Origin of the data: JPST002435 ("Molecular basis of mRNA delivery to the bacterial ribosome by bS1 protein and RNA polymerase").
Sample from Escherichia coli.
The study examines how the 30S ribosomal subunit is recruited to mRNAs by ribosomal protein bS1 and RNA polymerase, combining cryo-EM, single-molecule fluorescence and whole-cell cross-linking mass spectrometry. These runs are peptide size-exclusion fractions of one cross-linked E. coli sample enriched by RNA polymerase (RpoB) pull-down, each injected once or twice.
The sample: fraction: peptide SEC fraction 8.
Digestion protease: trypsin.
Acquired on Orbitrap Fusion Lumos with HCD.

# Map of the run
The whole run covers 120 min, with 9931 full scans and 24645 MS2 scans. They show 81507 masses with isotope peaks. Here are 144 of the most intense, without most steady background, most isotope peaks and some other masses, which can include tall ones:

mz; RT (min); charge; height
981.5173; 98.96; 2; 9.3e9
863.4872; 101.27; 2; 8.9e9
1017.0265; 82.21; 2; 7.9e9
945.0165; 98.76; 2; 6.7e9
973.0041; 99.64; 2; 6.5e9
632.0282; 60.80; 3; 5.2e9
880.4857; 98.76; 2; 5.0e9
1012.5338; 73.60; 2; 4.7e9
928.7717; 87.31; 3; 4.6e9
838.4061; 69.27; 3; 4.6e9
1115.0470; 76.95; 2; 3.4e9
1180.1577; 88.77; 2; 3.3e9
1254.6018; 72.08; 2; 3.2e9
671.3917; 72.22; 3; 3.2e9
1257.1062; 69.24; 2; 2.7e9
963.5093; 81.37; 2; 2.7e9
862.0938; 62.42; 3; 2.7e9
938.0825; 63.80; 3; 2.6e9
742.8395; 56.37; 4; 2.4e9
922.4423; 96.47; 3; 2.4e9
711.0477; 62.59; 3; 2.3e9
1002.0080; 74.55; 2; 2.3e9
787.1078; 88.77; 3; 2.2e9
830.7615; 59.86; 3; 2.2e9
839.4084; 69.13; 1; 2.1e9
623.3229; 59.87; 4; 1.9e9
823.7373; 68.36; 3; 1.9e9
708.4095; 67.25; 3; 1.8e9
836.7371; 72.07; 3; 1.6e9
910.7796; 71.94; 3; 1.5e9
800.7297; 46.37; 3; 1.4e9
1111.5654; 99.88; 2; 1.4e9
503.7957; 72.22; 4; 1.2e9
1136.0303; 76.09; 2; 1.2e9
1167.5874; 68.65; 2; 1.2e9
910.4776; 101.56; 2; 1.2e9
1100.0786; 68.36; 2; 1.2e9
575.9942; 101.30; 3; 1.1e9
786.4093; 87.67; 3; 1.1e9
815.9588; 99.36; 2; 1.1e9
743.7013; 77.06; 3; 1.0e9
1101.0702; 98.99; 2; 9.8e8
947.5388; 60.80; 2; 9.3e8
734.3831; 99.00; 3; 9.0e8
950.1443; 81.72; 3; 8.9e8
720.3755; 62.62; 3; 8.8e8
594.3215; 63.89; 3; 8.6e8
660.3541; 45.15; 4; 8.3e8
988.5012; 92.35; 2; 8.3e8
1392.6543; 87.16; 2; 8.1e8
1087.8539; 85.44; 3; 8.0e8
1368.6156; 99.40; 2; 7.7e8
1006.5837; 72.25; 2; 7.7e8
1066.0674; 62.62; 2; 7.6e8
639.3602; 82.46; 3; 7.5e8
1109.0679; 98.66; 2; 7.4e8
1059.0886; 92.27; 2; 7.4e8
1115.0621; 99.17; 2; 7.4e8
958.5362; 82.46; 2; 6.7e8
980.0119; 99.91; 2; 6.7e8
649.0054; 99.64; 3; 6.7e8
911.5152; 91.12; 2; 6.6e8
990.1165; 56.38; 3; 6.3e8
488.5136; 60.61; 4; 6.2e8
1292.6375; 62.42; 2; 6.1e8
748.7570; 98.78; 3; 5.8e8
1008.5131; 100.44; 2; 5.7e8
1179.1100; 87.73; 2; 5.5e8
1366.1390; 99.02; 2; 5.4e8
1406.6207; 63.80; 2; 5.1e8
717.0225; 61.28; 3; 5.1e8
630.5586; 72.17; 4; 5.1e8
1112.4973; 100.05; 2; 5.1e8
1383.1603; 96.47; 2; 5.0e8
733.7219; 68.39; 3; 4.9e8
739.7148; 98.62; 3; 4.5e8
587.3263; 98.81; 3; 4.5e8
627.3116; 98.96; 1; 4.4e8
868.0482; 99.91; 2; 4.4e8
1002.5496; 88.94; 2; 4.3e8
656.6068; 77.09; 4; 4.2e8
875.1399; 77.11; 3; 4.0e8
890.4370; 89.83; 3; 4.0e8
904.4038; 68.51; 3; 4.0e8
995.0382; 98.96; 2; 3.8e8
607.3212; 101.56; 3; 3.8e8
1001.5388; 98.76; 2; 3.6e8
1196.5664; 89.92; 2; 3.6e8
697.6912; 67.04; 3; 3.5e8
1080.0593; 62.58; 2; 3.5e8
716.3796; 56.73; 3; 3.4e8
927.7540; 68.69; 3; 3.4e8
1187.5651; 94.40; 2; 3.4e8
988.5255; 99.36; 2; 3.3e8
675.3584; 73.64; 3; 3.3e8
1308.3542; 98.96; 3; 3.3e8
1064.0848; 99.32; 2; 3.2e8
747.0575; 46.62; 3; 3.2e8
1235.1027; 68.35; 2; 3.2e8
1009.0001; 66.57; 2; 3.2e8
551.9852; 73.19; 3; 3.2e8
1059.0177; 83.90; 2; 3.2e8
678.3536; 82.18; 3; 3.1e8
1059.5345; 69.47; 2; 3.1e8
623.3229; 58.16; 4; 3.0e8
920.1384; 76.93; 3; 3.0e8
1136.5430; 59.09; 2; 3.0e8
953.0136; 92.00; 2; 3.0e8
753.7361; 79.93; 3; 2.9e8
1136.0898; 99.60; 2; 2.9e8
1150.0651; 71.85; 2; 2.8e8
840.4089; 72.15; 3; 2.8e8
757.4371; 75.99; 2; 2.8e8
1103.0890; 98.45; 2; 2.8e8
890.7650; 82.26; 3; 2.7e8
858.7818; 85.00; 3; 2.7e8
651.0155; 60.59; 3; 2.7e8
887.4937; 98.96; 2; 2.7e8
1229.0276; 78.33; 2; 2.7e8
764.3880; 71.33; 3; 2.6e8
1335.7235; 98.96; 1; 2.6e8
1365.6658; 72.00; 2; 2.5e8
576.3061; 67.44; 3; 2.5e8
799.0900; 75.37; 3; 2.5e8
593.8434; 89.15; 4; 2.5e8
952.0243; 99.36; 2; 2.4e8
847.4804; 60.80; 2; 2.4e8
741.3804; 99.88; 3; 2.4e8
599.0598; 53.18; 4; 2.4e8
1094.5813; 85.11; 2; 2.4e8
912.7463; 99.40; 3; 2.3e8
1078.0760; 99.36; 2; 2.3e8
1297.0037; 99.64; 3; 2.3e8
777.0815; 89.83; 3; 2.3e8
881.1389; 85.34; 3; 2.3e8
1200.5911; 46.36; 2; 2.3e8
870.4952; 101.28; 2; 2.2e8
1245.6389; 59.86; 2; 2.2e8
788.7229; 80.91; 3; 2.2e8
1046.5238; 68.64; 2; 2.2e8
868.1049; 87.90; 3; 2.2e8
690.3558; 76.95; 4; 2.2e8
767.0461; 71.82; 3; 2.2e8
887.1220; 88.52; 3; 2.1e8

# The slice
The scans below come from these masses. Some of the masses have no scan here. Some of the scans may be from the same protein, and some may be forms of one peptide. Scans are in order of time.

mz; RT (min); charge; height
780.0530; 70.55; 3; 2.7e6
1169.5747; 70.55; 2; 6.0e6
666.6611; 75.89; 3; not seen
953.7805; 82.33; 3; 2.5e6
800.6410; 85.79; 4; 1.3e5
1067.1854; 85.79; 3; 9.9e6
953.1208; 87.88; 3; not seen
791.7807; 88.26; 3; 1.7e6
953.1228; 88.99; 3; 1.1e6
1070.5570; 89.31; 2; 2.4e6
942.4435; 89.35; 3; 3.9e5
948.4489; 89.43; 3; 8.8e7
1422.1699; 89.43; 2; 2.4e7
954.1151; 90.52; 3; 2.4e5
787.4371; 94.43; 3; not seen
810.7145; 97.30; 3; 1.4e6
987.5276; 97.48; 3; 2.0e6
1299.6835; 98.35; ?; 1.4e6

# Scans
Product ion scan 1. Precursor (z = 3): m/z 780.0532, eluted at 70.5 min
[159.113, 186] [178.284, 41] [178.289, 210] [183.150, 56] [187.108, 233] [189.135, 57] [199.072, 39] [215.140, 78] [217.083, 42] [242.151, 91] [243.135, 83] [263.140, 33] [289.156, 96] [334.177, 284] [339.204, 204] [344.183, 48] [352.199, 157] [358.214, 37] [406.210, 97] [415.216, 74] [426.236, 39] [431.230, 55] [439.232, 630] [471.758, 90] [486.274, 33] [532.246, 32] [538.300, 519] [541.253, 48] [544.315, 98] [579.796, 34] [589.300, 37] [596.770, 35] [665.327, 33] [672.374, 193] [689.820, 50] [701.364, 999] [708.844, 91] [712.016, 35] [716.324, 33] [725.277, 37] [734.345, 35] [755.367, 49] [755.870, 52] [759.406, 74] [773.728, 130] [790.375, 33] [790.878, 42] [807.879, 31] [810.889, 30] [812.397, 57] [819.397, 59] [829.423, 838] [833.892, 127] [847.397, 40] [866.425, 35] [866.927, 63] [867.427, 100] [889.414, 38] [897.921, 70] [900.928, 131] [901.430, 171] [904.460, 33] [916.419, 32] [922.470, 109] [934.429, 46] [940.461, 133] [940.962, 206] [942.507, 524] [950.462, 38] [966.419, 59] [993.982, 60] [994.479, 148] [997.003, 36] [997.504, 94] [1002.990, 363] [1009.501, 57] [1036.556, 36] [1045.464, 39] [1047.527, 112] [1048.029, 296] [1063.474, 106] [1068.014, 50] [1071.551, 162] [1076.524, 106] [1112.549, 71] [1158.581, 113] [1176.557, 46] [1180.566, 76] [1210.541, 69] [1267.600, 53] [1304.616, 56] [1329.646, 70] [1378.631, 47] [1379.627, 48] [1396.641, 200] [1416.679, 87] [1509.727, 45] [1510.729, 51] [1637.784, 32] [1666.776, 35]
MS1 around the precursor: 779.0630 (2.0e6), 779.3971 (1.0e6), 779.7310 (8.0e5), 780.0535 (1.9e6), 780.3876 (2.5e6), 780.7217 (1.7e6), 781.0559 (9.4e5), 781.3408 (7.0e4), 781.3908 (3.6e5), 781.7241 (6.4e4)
Proposed peptides:
* SVFPIQSYSGNSELQYVSYR(me) (90%)
Protein: DNA-directed RNA polymerase subunit beta (rpoB, P0A8V4)
Ions assigned:
ion	m/z
y5	701.36
y6	829.42
y3	439.23
y7	942.51
y4	538.30
y17^2+	1002.99
b3	334.18
b2	187.11
PIQ internal	339.20
b13	1396.64
b6	672.37
a2	159.11
y8	1071.55
y2	352.20
y17-NH3^2+	994.48
y14^2+	833.89
y9	1158.58
b8	922.47
y18^2+	1076.52
b5	544.32
y6-H2O^2+	406.21
IQ internal	242.15
y12^2+	708.84
y7^2+	471.76
y12	1416.68
EL internal	243.14
EL-CO internal	215.14
b11	1180.57
b7	759.41
y6^2+	415.22
y11	1329.65
y15^2+	897.92
y17-H2O^2+	993.98
y6-NH3	812.40
b9	1009.50
y1	189.14
b4	431.23
b12	1267.60
b14 isotope	1510.73
y18-NH3^2+	1068.01
b13-NH3	1379.63
b13-H2O	1378.63
b14	1509.73
SE internal	217.08
y13^2+ isotope	790.88
PIQS internal	426.24
SE-H2O internal	199.07
y15-NH3^2+	889.41
PIQSY internal	589.30
FPI internal	358.21
y14	1666.78
y9^2+	579.80
b8-H2O	904.46
FPIQ internal	486.27
y11^2+	665.33
YV internal	263.14
y13^2+	790.38
b15	1637.78

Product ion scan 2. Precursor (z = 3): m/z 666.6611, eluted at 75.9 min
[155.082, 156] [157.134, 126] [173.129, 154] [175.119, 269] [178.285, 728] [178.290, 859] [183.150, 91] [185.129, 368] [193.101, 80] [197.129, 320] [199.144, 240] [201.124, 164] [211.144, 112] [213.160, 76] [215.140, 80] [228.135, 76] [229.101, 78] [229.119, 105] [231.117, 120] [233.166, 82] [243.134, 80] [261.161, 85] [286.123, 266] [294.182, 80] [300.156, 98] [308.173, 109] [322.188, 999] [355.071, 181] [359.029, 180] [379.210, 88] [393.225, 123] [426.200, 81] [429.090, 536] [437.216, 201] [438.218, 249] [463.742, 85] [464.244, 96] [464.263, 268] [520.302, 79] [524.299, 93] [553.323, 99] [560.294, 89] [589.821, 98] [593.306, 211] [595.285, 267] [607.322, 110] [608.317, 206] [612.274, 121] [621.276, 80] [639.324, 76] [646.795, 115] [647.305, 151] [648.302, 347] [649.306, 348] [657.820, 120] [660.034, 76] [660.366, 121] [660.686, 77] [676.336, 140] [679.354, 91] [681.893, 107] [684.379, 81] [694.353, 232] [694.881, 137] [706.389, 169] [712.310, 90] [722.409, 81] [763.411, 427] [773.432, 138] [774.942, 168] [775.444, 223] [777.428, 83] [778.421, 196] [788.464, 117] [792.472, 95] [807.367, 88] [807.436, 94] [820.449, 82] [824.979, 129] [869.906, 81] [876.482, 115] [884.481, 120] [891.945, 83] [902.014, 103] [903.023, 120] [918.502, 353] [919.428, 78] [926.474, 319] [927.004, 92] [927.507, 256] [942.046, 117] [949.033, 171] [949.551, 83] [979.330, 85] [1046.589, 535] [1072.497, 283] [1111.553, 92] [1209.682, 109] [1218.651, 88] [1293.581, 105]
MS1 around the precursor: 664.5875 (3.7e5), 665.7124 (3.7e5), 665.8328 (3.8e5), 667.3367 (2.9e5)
Proposed peptides:
* FIE(me)QDPE(me)GQYGLEAAFR (60%)
* FIEQD(me)PE(me)GQYGLEAAFR (25%)
Same sequence; the site is what is uncertain.
Protein: DNA-directed RNA polymerase subunit beta (rpoB, P0A8V4)
Ions assigned under the best match:
ion	m/z
y2	322.19
y7	763.41
y8	926.47
b9	1072.50
y1	175.12
y4	464.26
y5	593.31
y6	706.39
b5	647.31
y12^2+	676.34
y3	393.23
GLE internal	300.16
y8^2+ isotope	464.24
y10	1111.55
b2	261.16
y8^2+	463.74
a2	233.17
PE(me)GQ internal	426.20

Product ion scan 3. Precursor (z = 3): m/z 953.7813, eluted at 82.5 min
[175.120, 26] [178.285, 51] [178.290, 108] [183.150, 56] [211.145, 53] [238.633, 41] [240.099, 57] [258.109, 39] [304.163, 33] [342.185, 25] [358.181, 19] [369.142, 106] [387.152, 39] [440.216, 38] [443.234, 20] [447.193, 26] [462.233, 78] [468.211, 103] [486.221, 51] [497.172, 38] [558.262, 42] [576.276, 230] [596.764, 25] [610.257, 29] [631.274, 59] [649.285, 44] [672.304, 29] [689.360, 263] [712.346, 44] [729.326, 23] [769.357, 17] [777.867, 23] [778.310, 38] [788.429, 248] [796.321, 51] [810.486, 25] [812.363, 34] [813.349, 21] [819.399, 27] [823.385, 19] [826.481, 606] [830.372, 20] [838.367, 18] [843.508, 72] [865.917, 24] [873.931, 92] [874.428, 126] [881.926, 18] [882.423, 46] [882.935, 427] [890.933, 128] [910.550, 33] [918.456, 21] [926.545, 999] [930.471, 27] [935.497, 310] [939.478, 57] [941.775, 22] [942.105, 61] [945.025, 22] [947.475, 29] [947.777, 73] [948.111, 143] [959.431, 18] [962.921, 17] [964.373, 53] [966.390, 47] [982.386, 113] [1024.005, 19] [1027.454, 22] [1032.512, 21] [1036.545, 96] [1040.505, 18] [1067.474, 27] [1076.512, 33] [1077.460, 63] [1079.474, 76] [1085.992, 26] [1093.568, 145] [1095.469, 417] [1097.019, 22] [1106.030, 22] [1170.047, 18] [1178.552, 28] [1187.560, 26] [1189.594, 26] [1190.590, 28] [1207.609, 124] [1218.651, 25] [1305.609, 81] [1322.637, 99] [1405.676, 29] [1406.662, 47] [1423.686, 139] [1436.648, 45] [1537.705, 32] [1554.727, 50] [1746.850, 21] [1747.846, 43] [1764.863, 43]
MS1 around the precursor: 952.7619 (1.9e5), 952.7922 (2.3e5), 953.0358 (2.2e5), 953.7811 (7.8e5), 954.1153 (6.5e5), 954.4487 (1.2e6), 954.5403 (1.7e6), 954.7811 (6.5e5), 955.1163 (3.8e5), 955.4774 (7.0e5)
Proposed peptides:
* EQEVYM(ox)GEIPLMTDNGTFVINGTER (99%)
Protein: DNA-directed RNA polymerase subunit beta (rpoB, P0A8V4)
Ions assigned:
ion	m/z
y16^2+	882.94
b9	1095.47
y8	935.50
y6	689.36
y7	788.43
y5	576.28
y10	1093.57
p-NH3^3+	948.11
y13	1423.69
y16-NH3^2+	874.43
y11	1207.61
b8	982.39
b3-H2O	369.14
b4-H2O	468.21
y12	1322.64
y9	1036.55
y16-H2O^2+	873.93
b11	1305.61
y4	462.23
p-H2O^3+	947.78
b9-H2O	1077.46
b5-H2O	631.27
b2-H2O	240.10
y17^2+	939.48
IP-CO internal	183.15
IP internal	211.15
b8-H2O	964.37
b4	486.22
b6	796.32
y14	1554.73
y13-NH3	1406.66
b12	1436.65
b5	649.29
y13^2+	712.35
y16-NH3	1747.85
y16	1764.86
y5-H2O	558.26
b2	258.11
b3	387.15
b6-H2O	778.31
YM(ox)GE internal	497.17
y2	304.16
b13	1537.71
PLMTDN internal	672.30
y13-H2O	1405.68
y21-H2O^2+	1178.55
y11-NH3	1190.59
a9	1067.47
y17-H2O^2+	930.47
y11-H2O	1189.59
y1	175.12
y21^2+	1187.56
M(ox)GEI internal	447.19
PLM internal	342.19
y14^2+	777.87
y20^2+	1106.03
y20-H2O^2+	1097.02
y19^2+	1032.51
y16-H2O	1746.85
PLMT internal	443.23
y19-NH3^2+	1024.01
y14-NH3^2+	769.36

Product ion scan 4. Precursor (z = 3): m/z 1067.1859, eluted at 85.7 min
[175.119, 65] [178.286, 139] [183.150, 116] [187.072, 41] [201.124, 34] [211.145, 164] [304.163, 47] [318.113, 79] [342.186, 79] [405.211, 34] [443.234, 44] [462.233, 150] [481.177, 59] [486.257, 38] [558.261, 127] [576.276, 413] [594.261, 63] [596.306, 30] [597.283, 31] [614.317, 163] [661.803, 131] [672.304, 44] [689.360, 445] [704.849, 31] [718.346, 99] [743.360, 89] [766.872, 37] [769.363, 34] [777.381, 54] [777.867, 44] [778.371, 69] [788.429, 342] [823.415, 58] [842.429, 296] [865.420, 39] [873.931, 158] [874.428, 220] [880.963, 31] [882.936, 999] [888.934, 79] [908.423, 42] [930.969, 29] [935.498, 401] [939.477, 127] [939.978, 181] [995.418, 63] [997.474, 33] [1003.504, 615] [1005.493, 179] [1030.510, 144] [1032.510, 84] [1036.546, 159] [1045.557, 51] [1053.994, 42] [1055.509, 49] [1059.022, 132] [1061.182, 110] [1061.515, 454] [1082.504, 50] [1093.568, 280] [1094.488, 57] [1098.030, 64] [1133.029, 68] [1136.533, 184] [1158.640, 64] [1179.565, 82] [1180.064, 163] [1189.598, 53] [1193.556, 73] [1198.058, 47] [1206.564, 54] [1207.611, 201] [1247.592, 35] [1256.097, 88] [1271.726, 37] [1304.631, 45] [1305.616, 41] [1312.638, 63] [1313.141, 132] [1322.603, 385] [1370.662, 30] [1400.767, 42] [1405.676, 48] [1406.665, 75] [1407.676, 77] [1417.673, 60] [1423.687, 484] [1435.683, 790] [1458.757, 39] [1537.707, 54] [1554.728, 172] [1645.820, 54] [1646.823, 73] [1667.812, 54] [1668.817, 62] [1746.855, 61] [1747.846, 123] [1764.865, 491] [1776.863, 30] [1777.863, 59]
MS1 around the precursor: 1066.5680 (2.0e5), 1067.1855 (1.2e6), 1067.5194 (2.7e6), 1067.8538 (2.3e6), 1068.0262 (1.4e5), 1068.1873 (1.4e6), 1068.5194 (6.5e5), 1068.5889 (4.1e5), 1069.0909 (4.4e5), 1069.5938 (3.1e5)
Compared with scan 3, this peptide measures about 340.21 Da heavier. Shared peaks include scan 3's y11, y13, y14, y14^2+, y16, y16^2+, y17^2+ and y19^2+. Shifted by that mass: scan 3's b6 to 1136.53 (b9 here), b8 to 1322.60 (b11 here), b9 to 1435.68 (b12 here), b11 to 1645.82 (b14 here), b12 to 1776.86 (b15 here).
Proposed peptides:
* DIKEQEVYMGEIPLMTDNGTFVINGTER (99%)
Protein: DNA-directed RNA polymerase subunit beta (rpoB, P0A8V4)
Ions assigned:
ion	m/z
y16^2+	882.94
b12	1435.68
y16	1764.87
y13	1423.69
p-NH3^3+	1061.52
y6	689.36
y5	576.28
y8	935.50
b11	1322.60
y7	788.43
b7	842.43
y10	1093.57
y16-NH3^2+	874.43
y11	1207.61
b9	1136.53
y17^2+ isotope	939.98
b8	1005.49
y14	1554.73
IP internal	211.15
b5	614.32
y21^2+ isotope	1180.06
y9	1036.55
y16-H2O^2+	873.93
y4	462.23
b23^2+ isotope	1313.14
b11^2+	661.80
y17^2+	939.48
y5-H2O	558.26
y16-NH3	1747.85
IP-CO internal	183.15
p-H2O^3+	1061.18
b12^2+	718.35
b6	743.36
b22^2+	1256.10
y19^2+	1032.51
y21^2+	1179.57
MGE internal	318.11
PLM internal	342.19
b15^2+	888.93
y13-NH3 isotope	1407.68
y13-NH3	1406.67
b10	1193.56
b14 isotope	1646.82
y14^2+ isotope	778.37
b20^2+	1133.03
y1	175.12
y20^2+	1098.03
b23^2+	1312.64
y15 isotope	1668.82
y16-H2O	1746.86
b12-H2O	1417.67
YMGE internal	481.18
b15 isotope	1777.86
b14^2+	823.42
b21^2+	1206.56
y14-NH3	1537.71
y15	1667.81
b14	1645.82
y11-H2O	1189.60
b19^2+	1082.50
y13-H2O	1405.68
b21-NH3^2+	1198.06
y2	304.16
y12-H2O	1304.63
PLMT internal	443.23
PLMTDN internal	672.30
y14^2+	777.87
b18^2+	1053.99
y12-NH3	1305.62
GE internal	187.07
b4	486.26
b13^2+	766.87
b22-NH3^2+	1247.59
a2	201.12
y3	405.21
b10^2+	597.28
b5-H2O	596.31
b15	1776.86
y17-NH3^2+	930.97

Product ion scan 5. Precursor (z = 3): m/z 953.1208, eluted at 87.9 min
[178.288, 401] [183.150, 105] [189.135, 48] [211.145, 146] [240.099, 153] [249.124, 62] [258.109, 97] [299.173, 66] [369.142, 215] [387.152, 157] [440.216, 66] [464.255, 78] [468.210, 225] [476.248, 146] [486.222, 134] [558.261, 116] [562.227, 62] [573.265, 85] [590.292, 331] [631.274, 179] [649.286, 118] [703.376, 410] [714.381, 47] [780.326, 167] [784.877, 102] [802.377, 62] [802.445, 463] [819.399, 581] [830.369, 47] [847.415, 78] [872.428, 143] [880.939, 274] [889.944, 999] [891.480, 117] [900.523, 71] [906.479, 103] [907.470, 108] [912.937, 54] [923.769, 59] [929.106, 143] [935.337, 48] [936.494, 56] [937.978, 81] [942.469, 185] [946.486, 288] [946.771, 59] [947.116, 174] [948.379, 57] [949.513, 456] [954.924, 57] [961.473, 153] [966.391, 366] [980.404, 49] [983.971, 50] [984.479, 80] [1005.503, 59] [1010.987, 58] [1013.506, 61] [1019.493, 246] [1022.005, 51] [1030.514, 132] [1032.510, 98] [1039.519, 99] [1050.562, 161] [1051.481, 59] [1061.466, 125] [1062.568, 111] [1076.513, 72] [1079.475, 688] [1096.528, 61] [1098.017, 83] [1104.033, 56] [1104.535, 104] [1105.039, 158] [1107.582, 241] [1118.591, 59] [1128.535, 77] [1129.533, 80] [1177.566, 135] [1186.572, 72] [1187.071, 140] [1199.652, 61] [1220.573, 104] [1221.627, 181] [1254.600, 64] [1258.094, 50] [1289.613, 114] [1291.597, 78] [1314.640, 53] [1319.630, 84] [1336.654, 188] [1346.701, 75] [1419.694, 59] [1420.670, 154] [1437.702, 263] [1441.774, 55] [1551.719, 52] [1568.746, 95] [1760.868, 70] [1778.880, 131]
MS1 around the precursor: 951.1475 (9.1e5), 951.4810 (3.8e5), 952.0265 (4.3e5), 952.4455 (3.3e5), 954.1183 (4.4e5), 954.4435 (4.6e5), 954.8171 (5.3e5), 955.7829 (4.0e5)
Against scan 3, the neutral mass is about 1.98 Da lighter. Shared peaks include scan 3's b2, b3, b4 and b5. Moved by the same mass, divided by the ion's charge: that scan's y20^2+ to 1105.04, y21^2+ to 1186.57.
Proposed peptides:
* EQEVYMGEIPLMTDNGTFVINGTE(me)R (55%)
* EQEVYMGEIPLMTDNGTFVINGTER(me) (35%)
Same sequence; the site is what is uncertain.
Protein: DNA-directed RNA polymerase subunit beta (rpoB, P0A8V4)
Ions assigned under the best match:
ion	m/z
y16^2+	889.94
b9	1079.48
y7	802.45
y8	949.51
y6	703.38
b8	966.39
y5	590.29
y17^2+	946.49
y16-H2O^2+	880.94
y13	1437.70
y10	1107.58
b4-H2O	468.21
b3-H2O	369.14
y12	1336.65
y11	1221.63
b5-H2O	631.27
p-H2O^3+	947.12
b6	780.33
y9	1050.56
y20^2+	1105.04
b3	387.15
b2-H2O	240.10
IP internal	211.15
y4	476.25
y21^2+ isotope	1187.07
y21-H2O^2+	1177.57
b4	486.22
y19-H2O^2+	1030.51
y16	1778.88
b9-H2O	1061.47
b5	649.29
PLMTD internal	558.26
b11	1289.61
IP-CO internal	183.15
y14^2+	784.88
y19^2+	1039.52
b2	258.11
y14	1568.75
y5-NH3	573.27
y12-NH3	1319.63
y17-NH3^2+	937.98
y21^2+	1186.57
y16-H2O	1760.87
TF internal	249.12
y20-NH3^2+	1096.53
y13-H2O	1419.69
a9	1051.48
b8-H2O	948.38
y14-NH3	1551.72

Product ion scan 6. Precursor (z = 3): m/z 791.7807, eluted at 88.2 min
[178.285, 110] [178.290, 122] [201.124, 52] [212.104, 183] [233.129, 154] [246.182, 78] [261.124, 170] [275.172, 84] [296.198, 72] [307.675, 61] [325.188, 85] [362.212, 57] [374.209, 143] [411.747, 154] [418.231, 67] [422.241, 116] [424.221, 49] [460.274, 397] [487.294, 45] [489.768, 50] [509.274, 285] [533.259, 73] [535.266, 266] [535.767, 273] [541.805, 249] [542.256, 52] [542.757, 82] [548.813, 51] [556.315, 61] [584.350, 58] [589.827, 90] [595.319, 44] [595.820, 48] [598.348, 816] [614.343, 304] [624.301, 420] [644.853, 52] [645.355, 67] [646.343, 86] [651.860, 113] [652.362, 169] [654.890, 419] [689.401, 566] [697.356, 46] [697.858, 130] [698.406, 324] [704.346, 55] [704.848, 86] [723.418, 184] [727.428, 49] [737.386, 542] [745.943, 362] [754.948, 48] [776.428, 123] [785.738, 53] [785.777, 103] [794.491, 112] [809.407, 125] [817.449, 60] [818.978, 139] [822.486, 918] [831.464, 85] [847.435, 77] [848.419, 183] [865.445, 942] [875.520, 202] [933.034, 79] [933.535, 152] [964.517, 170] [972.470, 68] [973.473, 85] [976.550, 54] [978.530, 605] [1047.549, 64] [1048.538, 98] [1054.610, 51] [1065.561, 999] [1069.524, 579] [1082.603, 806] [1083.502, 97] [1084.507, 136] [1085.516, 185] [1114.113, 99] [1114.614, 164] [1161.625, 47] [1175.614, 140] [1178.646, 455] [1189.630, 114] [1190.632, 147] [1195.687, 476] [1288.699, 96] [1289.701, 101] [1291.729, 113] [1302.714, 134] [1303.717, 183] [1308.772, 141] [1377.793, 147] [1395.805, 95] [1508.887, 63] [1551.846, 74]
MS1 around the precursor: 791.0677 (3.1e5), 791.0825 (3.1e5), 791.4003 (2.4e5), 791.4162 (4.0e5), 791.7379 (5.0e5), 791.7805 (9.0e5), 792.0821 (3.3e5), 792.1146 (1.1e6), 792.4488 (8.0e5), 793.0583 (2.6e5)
Proposed peptides: no peptide assigned

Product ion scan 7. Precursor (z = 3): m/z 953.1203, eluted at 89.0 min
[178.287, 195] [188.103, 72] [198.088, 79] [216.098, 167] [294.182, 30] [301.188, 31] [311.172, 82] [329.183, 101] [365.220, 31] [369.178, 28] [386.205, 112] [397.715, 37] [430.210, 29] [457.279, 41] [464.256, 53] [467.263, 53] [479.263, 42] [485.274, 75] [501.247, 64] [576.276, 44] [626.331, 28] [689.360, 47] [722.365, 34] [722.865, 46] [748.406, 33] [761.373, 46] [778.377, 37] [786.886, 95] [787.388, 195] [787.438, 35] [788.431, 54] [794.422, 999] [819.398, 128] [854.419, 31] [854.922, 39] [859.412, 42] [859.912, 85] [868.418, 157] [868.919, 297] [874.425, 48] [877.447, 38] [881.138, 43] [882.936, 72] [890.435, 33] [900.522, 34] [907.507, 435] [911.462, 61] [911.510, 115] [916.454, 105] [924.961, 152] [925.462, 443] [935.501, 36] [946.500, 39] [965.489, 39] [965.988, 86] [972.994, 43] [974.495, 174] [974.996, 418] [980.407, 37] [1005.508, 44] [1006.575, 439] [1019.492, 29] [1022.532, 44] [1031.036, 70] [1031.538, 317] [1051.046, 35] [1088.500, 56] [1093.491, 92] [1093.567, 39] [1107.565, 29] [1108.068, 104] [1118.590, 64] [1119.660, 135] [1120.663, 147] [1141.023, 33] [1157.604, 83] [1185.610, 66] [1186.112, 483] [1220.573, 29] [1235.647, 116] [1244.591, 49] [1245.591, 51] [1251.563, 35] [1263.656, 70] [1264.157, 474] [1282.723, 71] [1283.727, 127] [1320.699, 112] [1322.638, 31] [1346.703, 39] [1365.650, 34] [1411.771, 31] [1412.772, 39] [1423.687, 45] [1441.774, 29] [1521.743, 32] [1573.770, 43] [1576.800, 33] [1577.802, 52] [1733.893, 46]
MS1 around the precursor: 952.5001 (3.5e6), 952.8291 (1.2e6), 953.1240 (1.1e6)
Proposed peptides:
* EQEVYMGE(me)IPLMTDNGTFVINGTER (10%)
* EQE(me)VYMGEIPLMTDNGTFVINGTER (10%)
* E(me)QEVYMGEIPLMTDNGTFVINGTER (10%)
* none of these (70%)
Same sequence; the site is what is uncertain.
Protein: DNA-directed RNA polymerase subunit beta (rpoB, P0A8V4), if the peptide is right
Ions assigned under the best match:
ion	m/z
y7-NH3^2+	386.21
b9	1093.49
y16^2+	882.94
y7	788.43
y16-NH3^2+	874.43
y6	689.36
y13	1423.69
y5	576.28
y10	1093.57
b8	980.41
y8	935.50
y12	1322.64

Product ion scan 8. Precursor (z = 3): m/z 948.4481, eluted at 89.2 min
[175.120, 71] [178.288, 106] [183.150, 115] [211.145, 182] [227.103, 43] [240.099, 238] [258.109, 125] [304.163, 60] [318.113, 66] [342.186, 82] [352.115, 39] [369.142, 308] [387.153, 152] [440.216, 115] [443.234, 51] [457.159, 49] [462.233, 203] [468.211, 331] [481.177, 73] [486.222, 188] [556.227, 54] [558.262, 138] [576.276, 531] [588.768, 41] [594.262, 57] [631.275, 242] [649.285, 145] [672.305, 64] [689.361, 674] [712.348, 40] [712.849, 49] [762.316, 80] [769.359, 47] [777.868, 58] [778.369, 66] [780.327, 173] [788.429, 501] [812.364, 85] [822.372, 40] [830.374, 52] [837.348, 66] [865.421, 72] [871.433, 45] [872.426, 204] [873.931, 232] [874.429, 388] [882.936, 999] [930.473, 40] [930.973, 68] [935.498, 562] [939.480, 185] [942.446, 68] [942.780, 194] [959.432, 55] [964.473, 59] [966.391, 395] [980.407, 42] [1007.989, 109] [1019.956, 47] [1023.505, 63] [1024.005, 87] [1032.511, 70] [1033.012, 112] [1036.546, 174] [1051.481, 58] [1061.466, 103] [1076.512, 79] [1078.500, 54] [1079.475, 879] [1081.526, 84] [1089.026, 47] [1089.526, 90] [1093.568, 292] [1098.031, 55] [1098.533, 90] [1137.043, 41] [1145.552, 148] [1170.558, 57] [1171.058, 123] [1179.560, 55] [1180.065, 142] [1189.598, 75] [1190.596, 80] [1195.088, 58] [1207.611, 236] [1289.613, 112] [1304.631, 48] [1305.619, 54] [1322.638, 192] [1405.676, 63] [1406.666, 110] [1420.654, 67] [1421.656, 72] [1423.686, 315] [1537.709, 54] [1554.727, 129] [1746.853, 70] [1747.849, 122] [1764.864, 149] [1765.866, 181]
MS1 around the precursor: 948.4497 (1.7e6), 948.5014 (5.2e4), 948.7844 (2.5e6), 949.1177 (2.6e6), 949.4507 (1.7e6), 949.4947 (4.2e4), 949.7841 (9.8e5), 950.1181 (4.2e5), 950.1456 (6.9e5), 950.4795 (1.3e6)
Relative to scan 3, the neutral mass is about 16.00 Da lighter. The peaks in common include scan 3's y13, y13^2+, y14, y14^2+, y16, y16^2+, y17^2+ and y19^2+. Moved by the same mass: scan 3's b6 to 780.33, b8 to 966.39, b9 to 1079.48, b11 to 1289.61, b12 to 1420.65.
Proposed peptides:
* EQEVYMGEIPLMTDNGTFVINGTER (99%)
Protein: DNA-directed RNA polymerase subunit beta (rpoB, P0A8V4)
Ions assigned:
ion	m/z
y16^2+	882.94
b9	1079.48
y6	689.36
y8	935.50
y5	576.28
y7	788.43
b8	966.39
y16-NH3^2+	874.43
b4-H2O	468.21
y13	1423.69
b3-H2O	369.14
y10	1093.57
b5-H2O	631.28
b2-H2O	240.10
y11	1207.61
y16-H2O^2+	873.93
y4	462.23
p-NH3^3+	942.78
y12	1322.64
b4	486.22
y17^2+	939.48
IP internal	211.15
y16 isotope	1765.87
y9	1036.55
b6	780.33
b3	387.15
y16	1764.86
b5	649.29
y21^2+ isotope	1180.07
y5-H2O	558.26
y14	1554.73
b2	258.11
y21-NH3^2+	1171.06
y16-NH3	1747.85
IP-CO internal	183.15
b11	1289.61
y19^2+ isotope	1033.01
y13-NH3	1406.67
b9-H2O	1061.47
y20^2+ isotope	1098.53
y20-NH3^2+	1089.53
y19-NH3^2+	1024.01
PLM internal	342.19
y11-H2O isotope	1190.60
b6-H2O	762.32
y11-H2O	1189.60
YMGE internal	481.18
b12 isotope	1421.66
y1	175.12
y16-H2O	1746.85
y19^2+	1032.51
p-H2O^3+	942.45
y17-NH3^2+	930.97
b12	1420.65
y14^2+ isotope	778.37
b7	837.35
MGE internal	318.11
PLMTDN internal	672.31
y19-H2O^2+	1023.51
y13-H2O	1405.68
y2	304.16
y14^2+	777.87
a9	1051.48
y21-H2O^2+	1170.56
y21^2+	1179.56
y20^2+	1098.03
y14-NH3	1537.71
y12-NH3	1305.62
PLMT internal	443.23
y13^2+ isotope	712.85
y12-H2O	1304.63
y14-NH3^2+	769.36
y20-H2O^2+	1089.03
y13^2+	712.35
y17-H2O^2+	930.47

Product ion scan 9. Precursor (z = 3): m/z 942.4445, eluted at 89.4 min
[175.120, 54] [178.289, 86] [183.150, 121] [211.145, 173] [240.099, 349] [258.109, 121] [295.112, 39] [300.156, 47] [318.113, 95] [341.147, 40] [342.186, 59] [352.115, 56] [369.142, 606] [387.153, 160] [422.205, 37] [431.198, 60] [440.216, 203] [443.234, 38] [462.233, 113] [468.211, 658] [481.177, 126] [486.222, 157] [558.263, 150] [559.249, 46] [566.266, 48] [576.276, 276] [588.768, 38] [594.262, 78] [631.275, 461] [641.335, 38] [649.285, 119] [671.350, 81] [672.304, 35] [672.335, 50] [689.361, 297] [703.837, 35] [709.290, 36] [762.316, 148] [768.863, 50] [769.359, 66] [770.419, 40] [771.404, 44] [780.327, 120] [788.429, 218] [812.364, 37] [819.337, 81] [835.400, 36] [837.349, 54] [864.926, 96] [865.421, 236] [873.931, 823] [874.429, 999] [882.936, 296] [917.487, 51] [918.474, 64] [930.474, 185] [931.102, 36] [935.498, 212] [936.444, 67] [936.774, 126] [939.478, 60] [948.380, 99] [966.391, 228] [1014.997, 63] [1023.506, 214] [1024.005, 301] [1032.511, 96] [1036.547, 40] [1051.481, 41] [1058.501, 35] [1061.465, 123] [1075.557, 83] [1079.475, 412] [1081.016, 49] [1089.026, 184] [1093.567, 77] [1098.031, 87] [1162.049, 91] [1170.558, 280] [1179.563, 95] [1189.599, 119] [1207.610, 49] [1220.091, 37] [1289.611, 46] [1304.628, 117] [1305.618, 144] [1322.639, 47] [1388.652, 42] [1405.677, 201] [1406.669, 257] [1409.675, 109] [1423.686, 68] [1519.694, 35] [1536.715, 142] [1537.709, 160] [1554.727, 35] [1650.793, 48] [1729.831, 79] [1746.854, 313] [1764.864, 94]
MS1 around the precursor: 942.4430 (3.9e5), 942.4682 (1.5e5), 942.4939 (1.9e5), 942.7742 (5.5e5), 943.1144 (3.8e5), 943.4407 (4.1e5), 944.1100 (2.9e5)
Proposed peptides: unassigned

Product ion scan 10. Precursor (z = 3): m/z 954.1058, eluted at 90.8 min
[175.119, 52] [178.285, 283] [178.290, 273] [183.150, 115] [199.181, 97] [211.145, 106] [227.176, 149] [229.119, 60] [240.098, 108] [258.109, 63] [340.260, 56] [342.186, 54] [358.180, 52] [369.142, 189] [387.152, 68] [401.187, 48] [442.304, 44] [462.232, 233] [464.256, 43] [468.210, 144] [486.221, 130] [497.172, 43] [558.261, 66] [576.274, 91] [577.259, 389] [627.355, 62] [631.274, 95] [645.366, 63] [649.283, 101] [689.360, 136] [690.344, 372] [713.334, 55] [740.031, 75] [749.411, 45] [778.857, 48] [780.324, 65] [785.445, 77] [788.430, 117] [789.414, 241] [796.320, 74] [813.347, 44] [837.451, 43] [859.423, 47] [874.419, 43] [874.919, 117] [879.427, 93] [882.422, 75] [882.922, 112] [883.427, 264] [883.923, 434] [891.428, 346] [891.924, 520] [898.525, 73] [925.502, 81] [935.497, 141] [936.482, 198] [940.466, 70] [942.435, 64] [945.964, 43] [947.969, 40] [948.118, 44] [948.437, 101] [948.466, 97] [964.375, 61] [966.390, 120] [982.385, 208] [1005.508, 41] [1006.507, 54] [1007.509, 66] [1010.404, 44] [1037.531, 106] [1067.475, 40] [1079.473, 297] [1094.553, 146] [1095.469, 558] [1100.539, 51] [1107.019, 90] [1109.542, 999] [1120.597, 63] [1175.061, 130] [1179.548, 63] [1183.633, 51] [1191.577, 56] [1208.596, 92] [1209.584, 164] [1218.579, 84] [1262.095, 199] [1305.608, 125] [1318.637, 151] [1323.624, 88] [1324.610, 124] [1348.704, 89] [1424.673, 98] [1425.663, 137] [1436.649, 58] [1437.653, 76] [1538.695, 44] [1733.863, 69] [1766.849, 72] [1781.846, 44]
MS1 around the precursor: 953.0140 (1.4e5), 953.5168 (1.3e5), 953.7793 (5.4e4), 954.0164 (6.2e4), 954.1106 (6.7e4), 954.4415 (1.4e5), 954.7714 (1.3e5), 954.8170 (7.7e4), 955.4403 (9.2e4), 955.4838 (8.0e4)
Relative to scan 3, this peptide measures about 0.97 Da heavier. Shared peaks include that scan's b5, b6, b8, b9, b11, b12, y1 and y4. Moved by the same mass: scan 3's y5 to 577.26, y6 to 690.34, y7 to 789.41, y8 to 936.48, y9 to 1037.53.
Proposed peptides:
* EQEVYM(ox)GEIPLMTDNGTFVIN(deam)GTER (60%)
* EQEVYMGEIPLM(ox)TDNGTFVIN(deam)GTER (35%)
Same sequence; the site is what is uncertain.
Protein: DNA-directed RNA polymerase subunit beta (rpoB, P0A8V4)
Ions assigned under the best match:
ion	m/z
b9	1095.47
y16^2+ isotope	883.92
y5	577.26
y6	690.34
y16^2+	883.43
y7	789.41
y4	462.23
b8	982.39
y8	936.48
b3-H2O	369.14
y10	1094.55
b4-H2O	468.21
b4	486.22
b11	1305.61
y16-NH3^2+	874.92
b2-H2O	240.10
y9	1037.53
b5	649.28
p-NH3^3+	948.44
y13	1424.67
b5-H2O	631.27
y11	1208.60
y12	1323.62
b12 isotope	1437.65
b6	796.32
b3	387.15
PLMTD internal	558.26
b2	258.11
y21-NH3^2+	1179.55
b8-H2O	964.38
b12	1436.65
y11-NH3	1191.58
PLM internal	342.19
y1	175.12
y14-NH3	1538.70
YM(ox)GE internal	497.17
y16-H2O^2+	874.42
a9	1067.48

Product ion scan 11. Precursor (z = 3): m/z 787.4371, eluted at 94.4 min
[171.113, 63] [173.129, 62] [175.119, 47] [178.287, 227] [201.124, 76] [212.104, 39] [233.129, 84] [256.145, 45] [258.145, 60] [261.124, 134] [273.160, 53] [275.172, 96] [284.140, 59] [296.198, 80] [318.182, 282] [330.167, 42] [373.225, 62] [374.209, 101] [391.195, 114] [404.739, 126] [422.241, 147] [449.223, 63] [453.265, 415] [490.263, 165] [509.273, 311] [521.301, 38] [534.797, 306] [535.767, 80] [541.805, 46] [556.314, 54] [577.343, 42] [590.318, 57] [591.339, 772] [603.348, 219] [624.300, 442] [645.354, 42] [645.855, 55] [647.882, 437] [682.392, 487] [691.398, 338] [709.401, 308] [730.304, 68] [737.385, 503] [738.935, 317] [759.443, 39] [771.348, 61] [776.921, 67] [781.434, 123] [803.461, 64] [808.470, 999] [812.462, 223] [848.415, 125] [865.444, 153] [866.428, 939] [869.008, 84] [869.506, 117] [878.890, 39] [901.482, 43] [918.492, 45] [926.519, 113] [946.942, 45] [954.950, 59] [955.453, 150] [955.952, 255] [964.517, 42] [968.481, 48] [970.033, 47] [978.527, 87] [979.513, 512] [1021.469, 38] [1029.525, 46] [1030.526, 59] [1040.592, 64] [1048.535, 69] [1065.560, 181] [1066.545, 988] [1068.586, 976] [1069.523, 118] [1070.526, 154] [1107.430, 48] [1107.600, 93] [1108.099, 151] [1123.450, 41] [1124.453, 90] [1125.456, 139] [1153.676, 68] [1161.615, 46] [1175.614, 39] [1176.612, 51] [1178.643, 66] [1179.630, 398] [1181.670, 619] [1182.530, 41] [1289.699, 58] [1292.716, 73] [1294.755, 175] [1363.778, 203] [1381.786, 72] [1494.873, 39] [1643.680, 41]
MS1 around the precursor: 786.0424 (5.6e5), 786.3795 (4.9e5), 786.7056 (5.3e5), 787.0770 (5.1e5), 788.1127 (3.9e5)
Proposed peptides:
* RPQVLDVPYLLSIQ(deam)LDSFQK (95%)
Protein: DNA-directed RNA polymerase subunit beta (rpoB, P0A8V4)
Ions assigned:
ion	m/z
b7	808.47
y9	1066.55
b9	1068.59
y7	866.43
b10^2+	591.34
b10	1181.67
y8	979.51
y6	737.39
b12-H2O^2+	682.39
y5	624.30
b11^2+	647.88
b8^2+	453.27
y10	1179.63
b12^2+	691.40
b13-H2O^2+	738.94
y4	509.27
b6	709.40
b9^2+	534.80
b14^2+	812.46
b12-H2O	1363.78
b11	1294.76
y8^2+	490.26
b19^2+ isotope	1108.10
y3	422.24
PY internal	261.12
b7^2+	404.74
y7-H2O	848.42
p-H2O^3+	781.43
b15^2+ isotope	869.51
b16^2+	926.52
PYL internal	374.21
y2	275.17
b19^2+	1107.60
PY-CO internal	233.13
b15^2+	869.01
LS internal	201.12
y11	1292.72
b12	1381.79
y9-H2O	1048.54
a10	1153.68
y13^2+	776.92
b14-H2O^2+	803.46
a9	1040.59
LS-CO internal	173.13
y2-NH3	258.15
y10^2+	590.32
b17^2+	970.03
y10-H2O	1161.62
b5-NH3	577.34
SIQ(deam) internal	330.17
b13	1494.87

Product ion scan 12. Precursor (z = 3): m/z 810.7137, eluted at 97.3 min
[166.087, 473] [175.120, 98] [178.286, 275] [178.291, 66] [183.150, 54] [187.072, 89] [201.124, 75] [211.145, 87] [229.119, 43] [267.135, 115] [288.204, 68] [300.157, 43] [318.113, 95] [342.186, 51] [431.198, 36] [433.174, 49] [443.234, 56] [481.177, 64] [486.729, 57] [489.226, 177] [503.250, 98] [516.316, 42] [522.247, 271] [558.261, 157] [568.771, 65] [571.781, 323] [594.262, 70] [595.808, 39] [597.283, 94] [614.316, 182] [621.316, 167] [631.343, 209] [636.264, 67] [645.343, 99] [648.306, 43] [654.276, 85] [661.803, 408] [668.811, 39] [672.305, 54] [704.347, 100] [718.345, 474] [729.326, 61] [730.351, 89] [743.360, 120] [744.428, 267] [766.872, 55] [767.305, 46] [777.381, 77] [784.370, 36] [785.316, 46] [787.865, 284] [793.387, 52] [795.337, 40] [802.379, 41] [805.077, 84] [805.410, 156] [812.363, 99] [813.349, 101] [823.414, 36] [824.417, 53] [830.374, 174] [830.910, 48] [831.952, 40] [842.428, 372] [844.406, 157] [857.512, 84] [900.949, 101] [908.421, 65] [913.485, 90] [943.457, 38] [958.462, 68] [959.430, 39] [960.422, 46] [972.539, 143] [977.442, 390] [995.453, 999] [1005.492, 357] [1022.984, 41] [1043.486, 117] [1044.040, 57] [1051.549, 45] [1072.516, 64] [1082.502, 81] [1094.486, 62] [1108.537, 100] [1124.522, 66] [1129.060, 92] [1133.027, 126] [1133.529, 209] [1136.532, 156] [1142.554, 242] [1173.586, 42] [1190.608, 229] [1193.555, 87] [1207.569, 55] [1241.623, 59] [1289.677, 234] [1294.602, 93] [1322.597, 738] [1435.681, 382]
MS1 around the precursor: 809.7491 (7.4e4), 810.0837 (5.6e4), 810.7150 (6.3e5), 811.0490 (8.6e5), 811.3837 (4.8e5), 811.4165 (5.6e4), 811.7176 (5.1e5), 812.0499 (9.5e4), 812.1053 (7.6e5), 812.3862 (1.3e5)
Compared with scan 4, the neutral mass is about 769.42 Da lighter. Shared peaks include that scan's b11, b11^2+, b12, b12^2+, b13^2+, b14^2+, b19^2+ and b20^2+. Shifted by that mass: that scan's y8 to 166.09 (y1 here), y9 to 267.14 (y2 here), y13 to 654.28 (y6 here), y14 to 785.32 (y7 here), y16 to 995.45 (y9 here).
Proposed peptides:
* DIKEQEVYMGEIPLMTDNGTF (99%)
Protein: DNA-directed RNA polymerase subunit beta (rpoB, P0A8V4)
Ions assigned:
ion	m/z
y9	995.45
b11	1322.60
b12^2+	718.35
y1	166.09
b11^2+	661.80
y9-H2O	977.44
b12	1435.68
b7	842.43
b8	1005.49
b20^2+ isotope	1133.53
b5	614.32
PLMTD internal	558.26
b9	1136.53
b20^2+	1133.03
b6	743.36
y2	267.14
y10	1108.54
b8^2+	503.25
MGE internal	318.11
b10^2+	597.28
y12	1294.60
GE internal	187.07
b10	1193.56
IP internal	211.15
y6	654.28
b19^2+	1082.50
a2	201.12
y6-H2O	636.26
b20-NH3^2+	1124.52
b9^2+	568.77
YMGE internal	481.18
PLMT internal	443.23
b13^2+	766.87
IP-CO internal	183.15
PLMTDN internal	672.31
b7-H2O	824.42
PLM internal	342.19
y7-H2O	767.31
y7	785.32
b2	229.12
GEI internal	300.16
b14^2+	823.41
MGEI internal	431.20

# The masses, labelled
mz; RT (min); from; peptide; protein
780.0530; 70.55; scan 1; SVFPIQSYSGNSELQYVSYR(me); rpoB
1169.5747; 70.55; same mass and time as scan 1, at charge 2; SVFPIQSYSGNSELQYVSYR(me); rpoB
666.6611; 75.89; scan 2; FIE(me)QDPE(me)GQYGLEAAFR (site uncertain); rpoB
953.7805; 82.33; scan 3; EQEVYM(ox)GEIPLMTDNGTFVINGTER; rpoB
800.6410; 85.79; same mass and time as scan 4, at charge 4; DIKEQEVYMGEIPLMTDNGTFVINGTER; rpoB
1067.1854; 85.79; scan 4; DIKEQEVYMGEIPLMTDNGTFVINGTER; rpoB
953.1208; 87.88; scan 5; EQEVYMGEIPLMTDNGTFVINGTE(me)R (site uncertain); rpoB
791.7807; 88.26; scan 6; unassigned; -
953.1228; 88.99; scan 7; EQEVYMGE(me)IPLMTDNGTFVINGTER (only a guess); rpoB, if the peptide is right
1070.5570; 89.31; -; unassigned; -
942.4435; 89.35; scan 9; unassigned; -
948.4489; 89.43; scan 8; EQEVYMGEIPLMTDNGTFVINGTER; rpoB
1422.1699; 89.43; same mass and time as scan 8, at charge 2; EQEVYMGEIPLMTDNGTFVINGTER; rpoB
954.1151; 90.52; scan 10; EQEVYM(ox)GEIPLMTDNGTFVIN(deam)GTER (site uncertain); rpoB
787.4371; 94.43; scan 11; RPQVLDVPYLLSIQ(deam)LDSFQK; rpoB
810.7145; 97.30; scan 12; DIKEQEVYMGEIPLMTDNGTF; rpoB
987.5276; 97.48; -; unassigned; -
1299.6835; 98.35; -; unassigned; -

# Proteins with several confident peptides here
- Scans 1, 2, 3, 4, 5, 8, 10, 11 and 12: 6 peptides of DNA-directed RNA polymerase subunit beta (rpoB, P0A8V4). These scans cover residues 18-74 and 116-143 of its 1342 residues. Scan 7 may belong here too.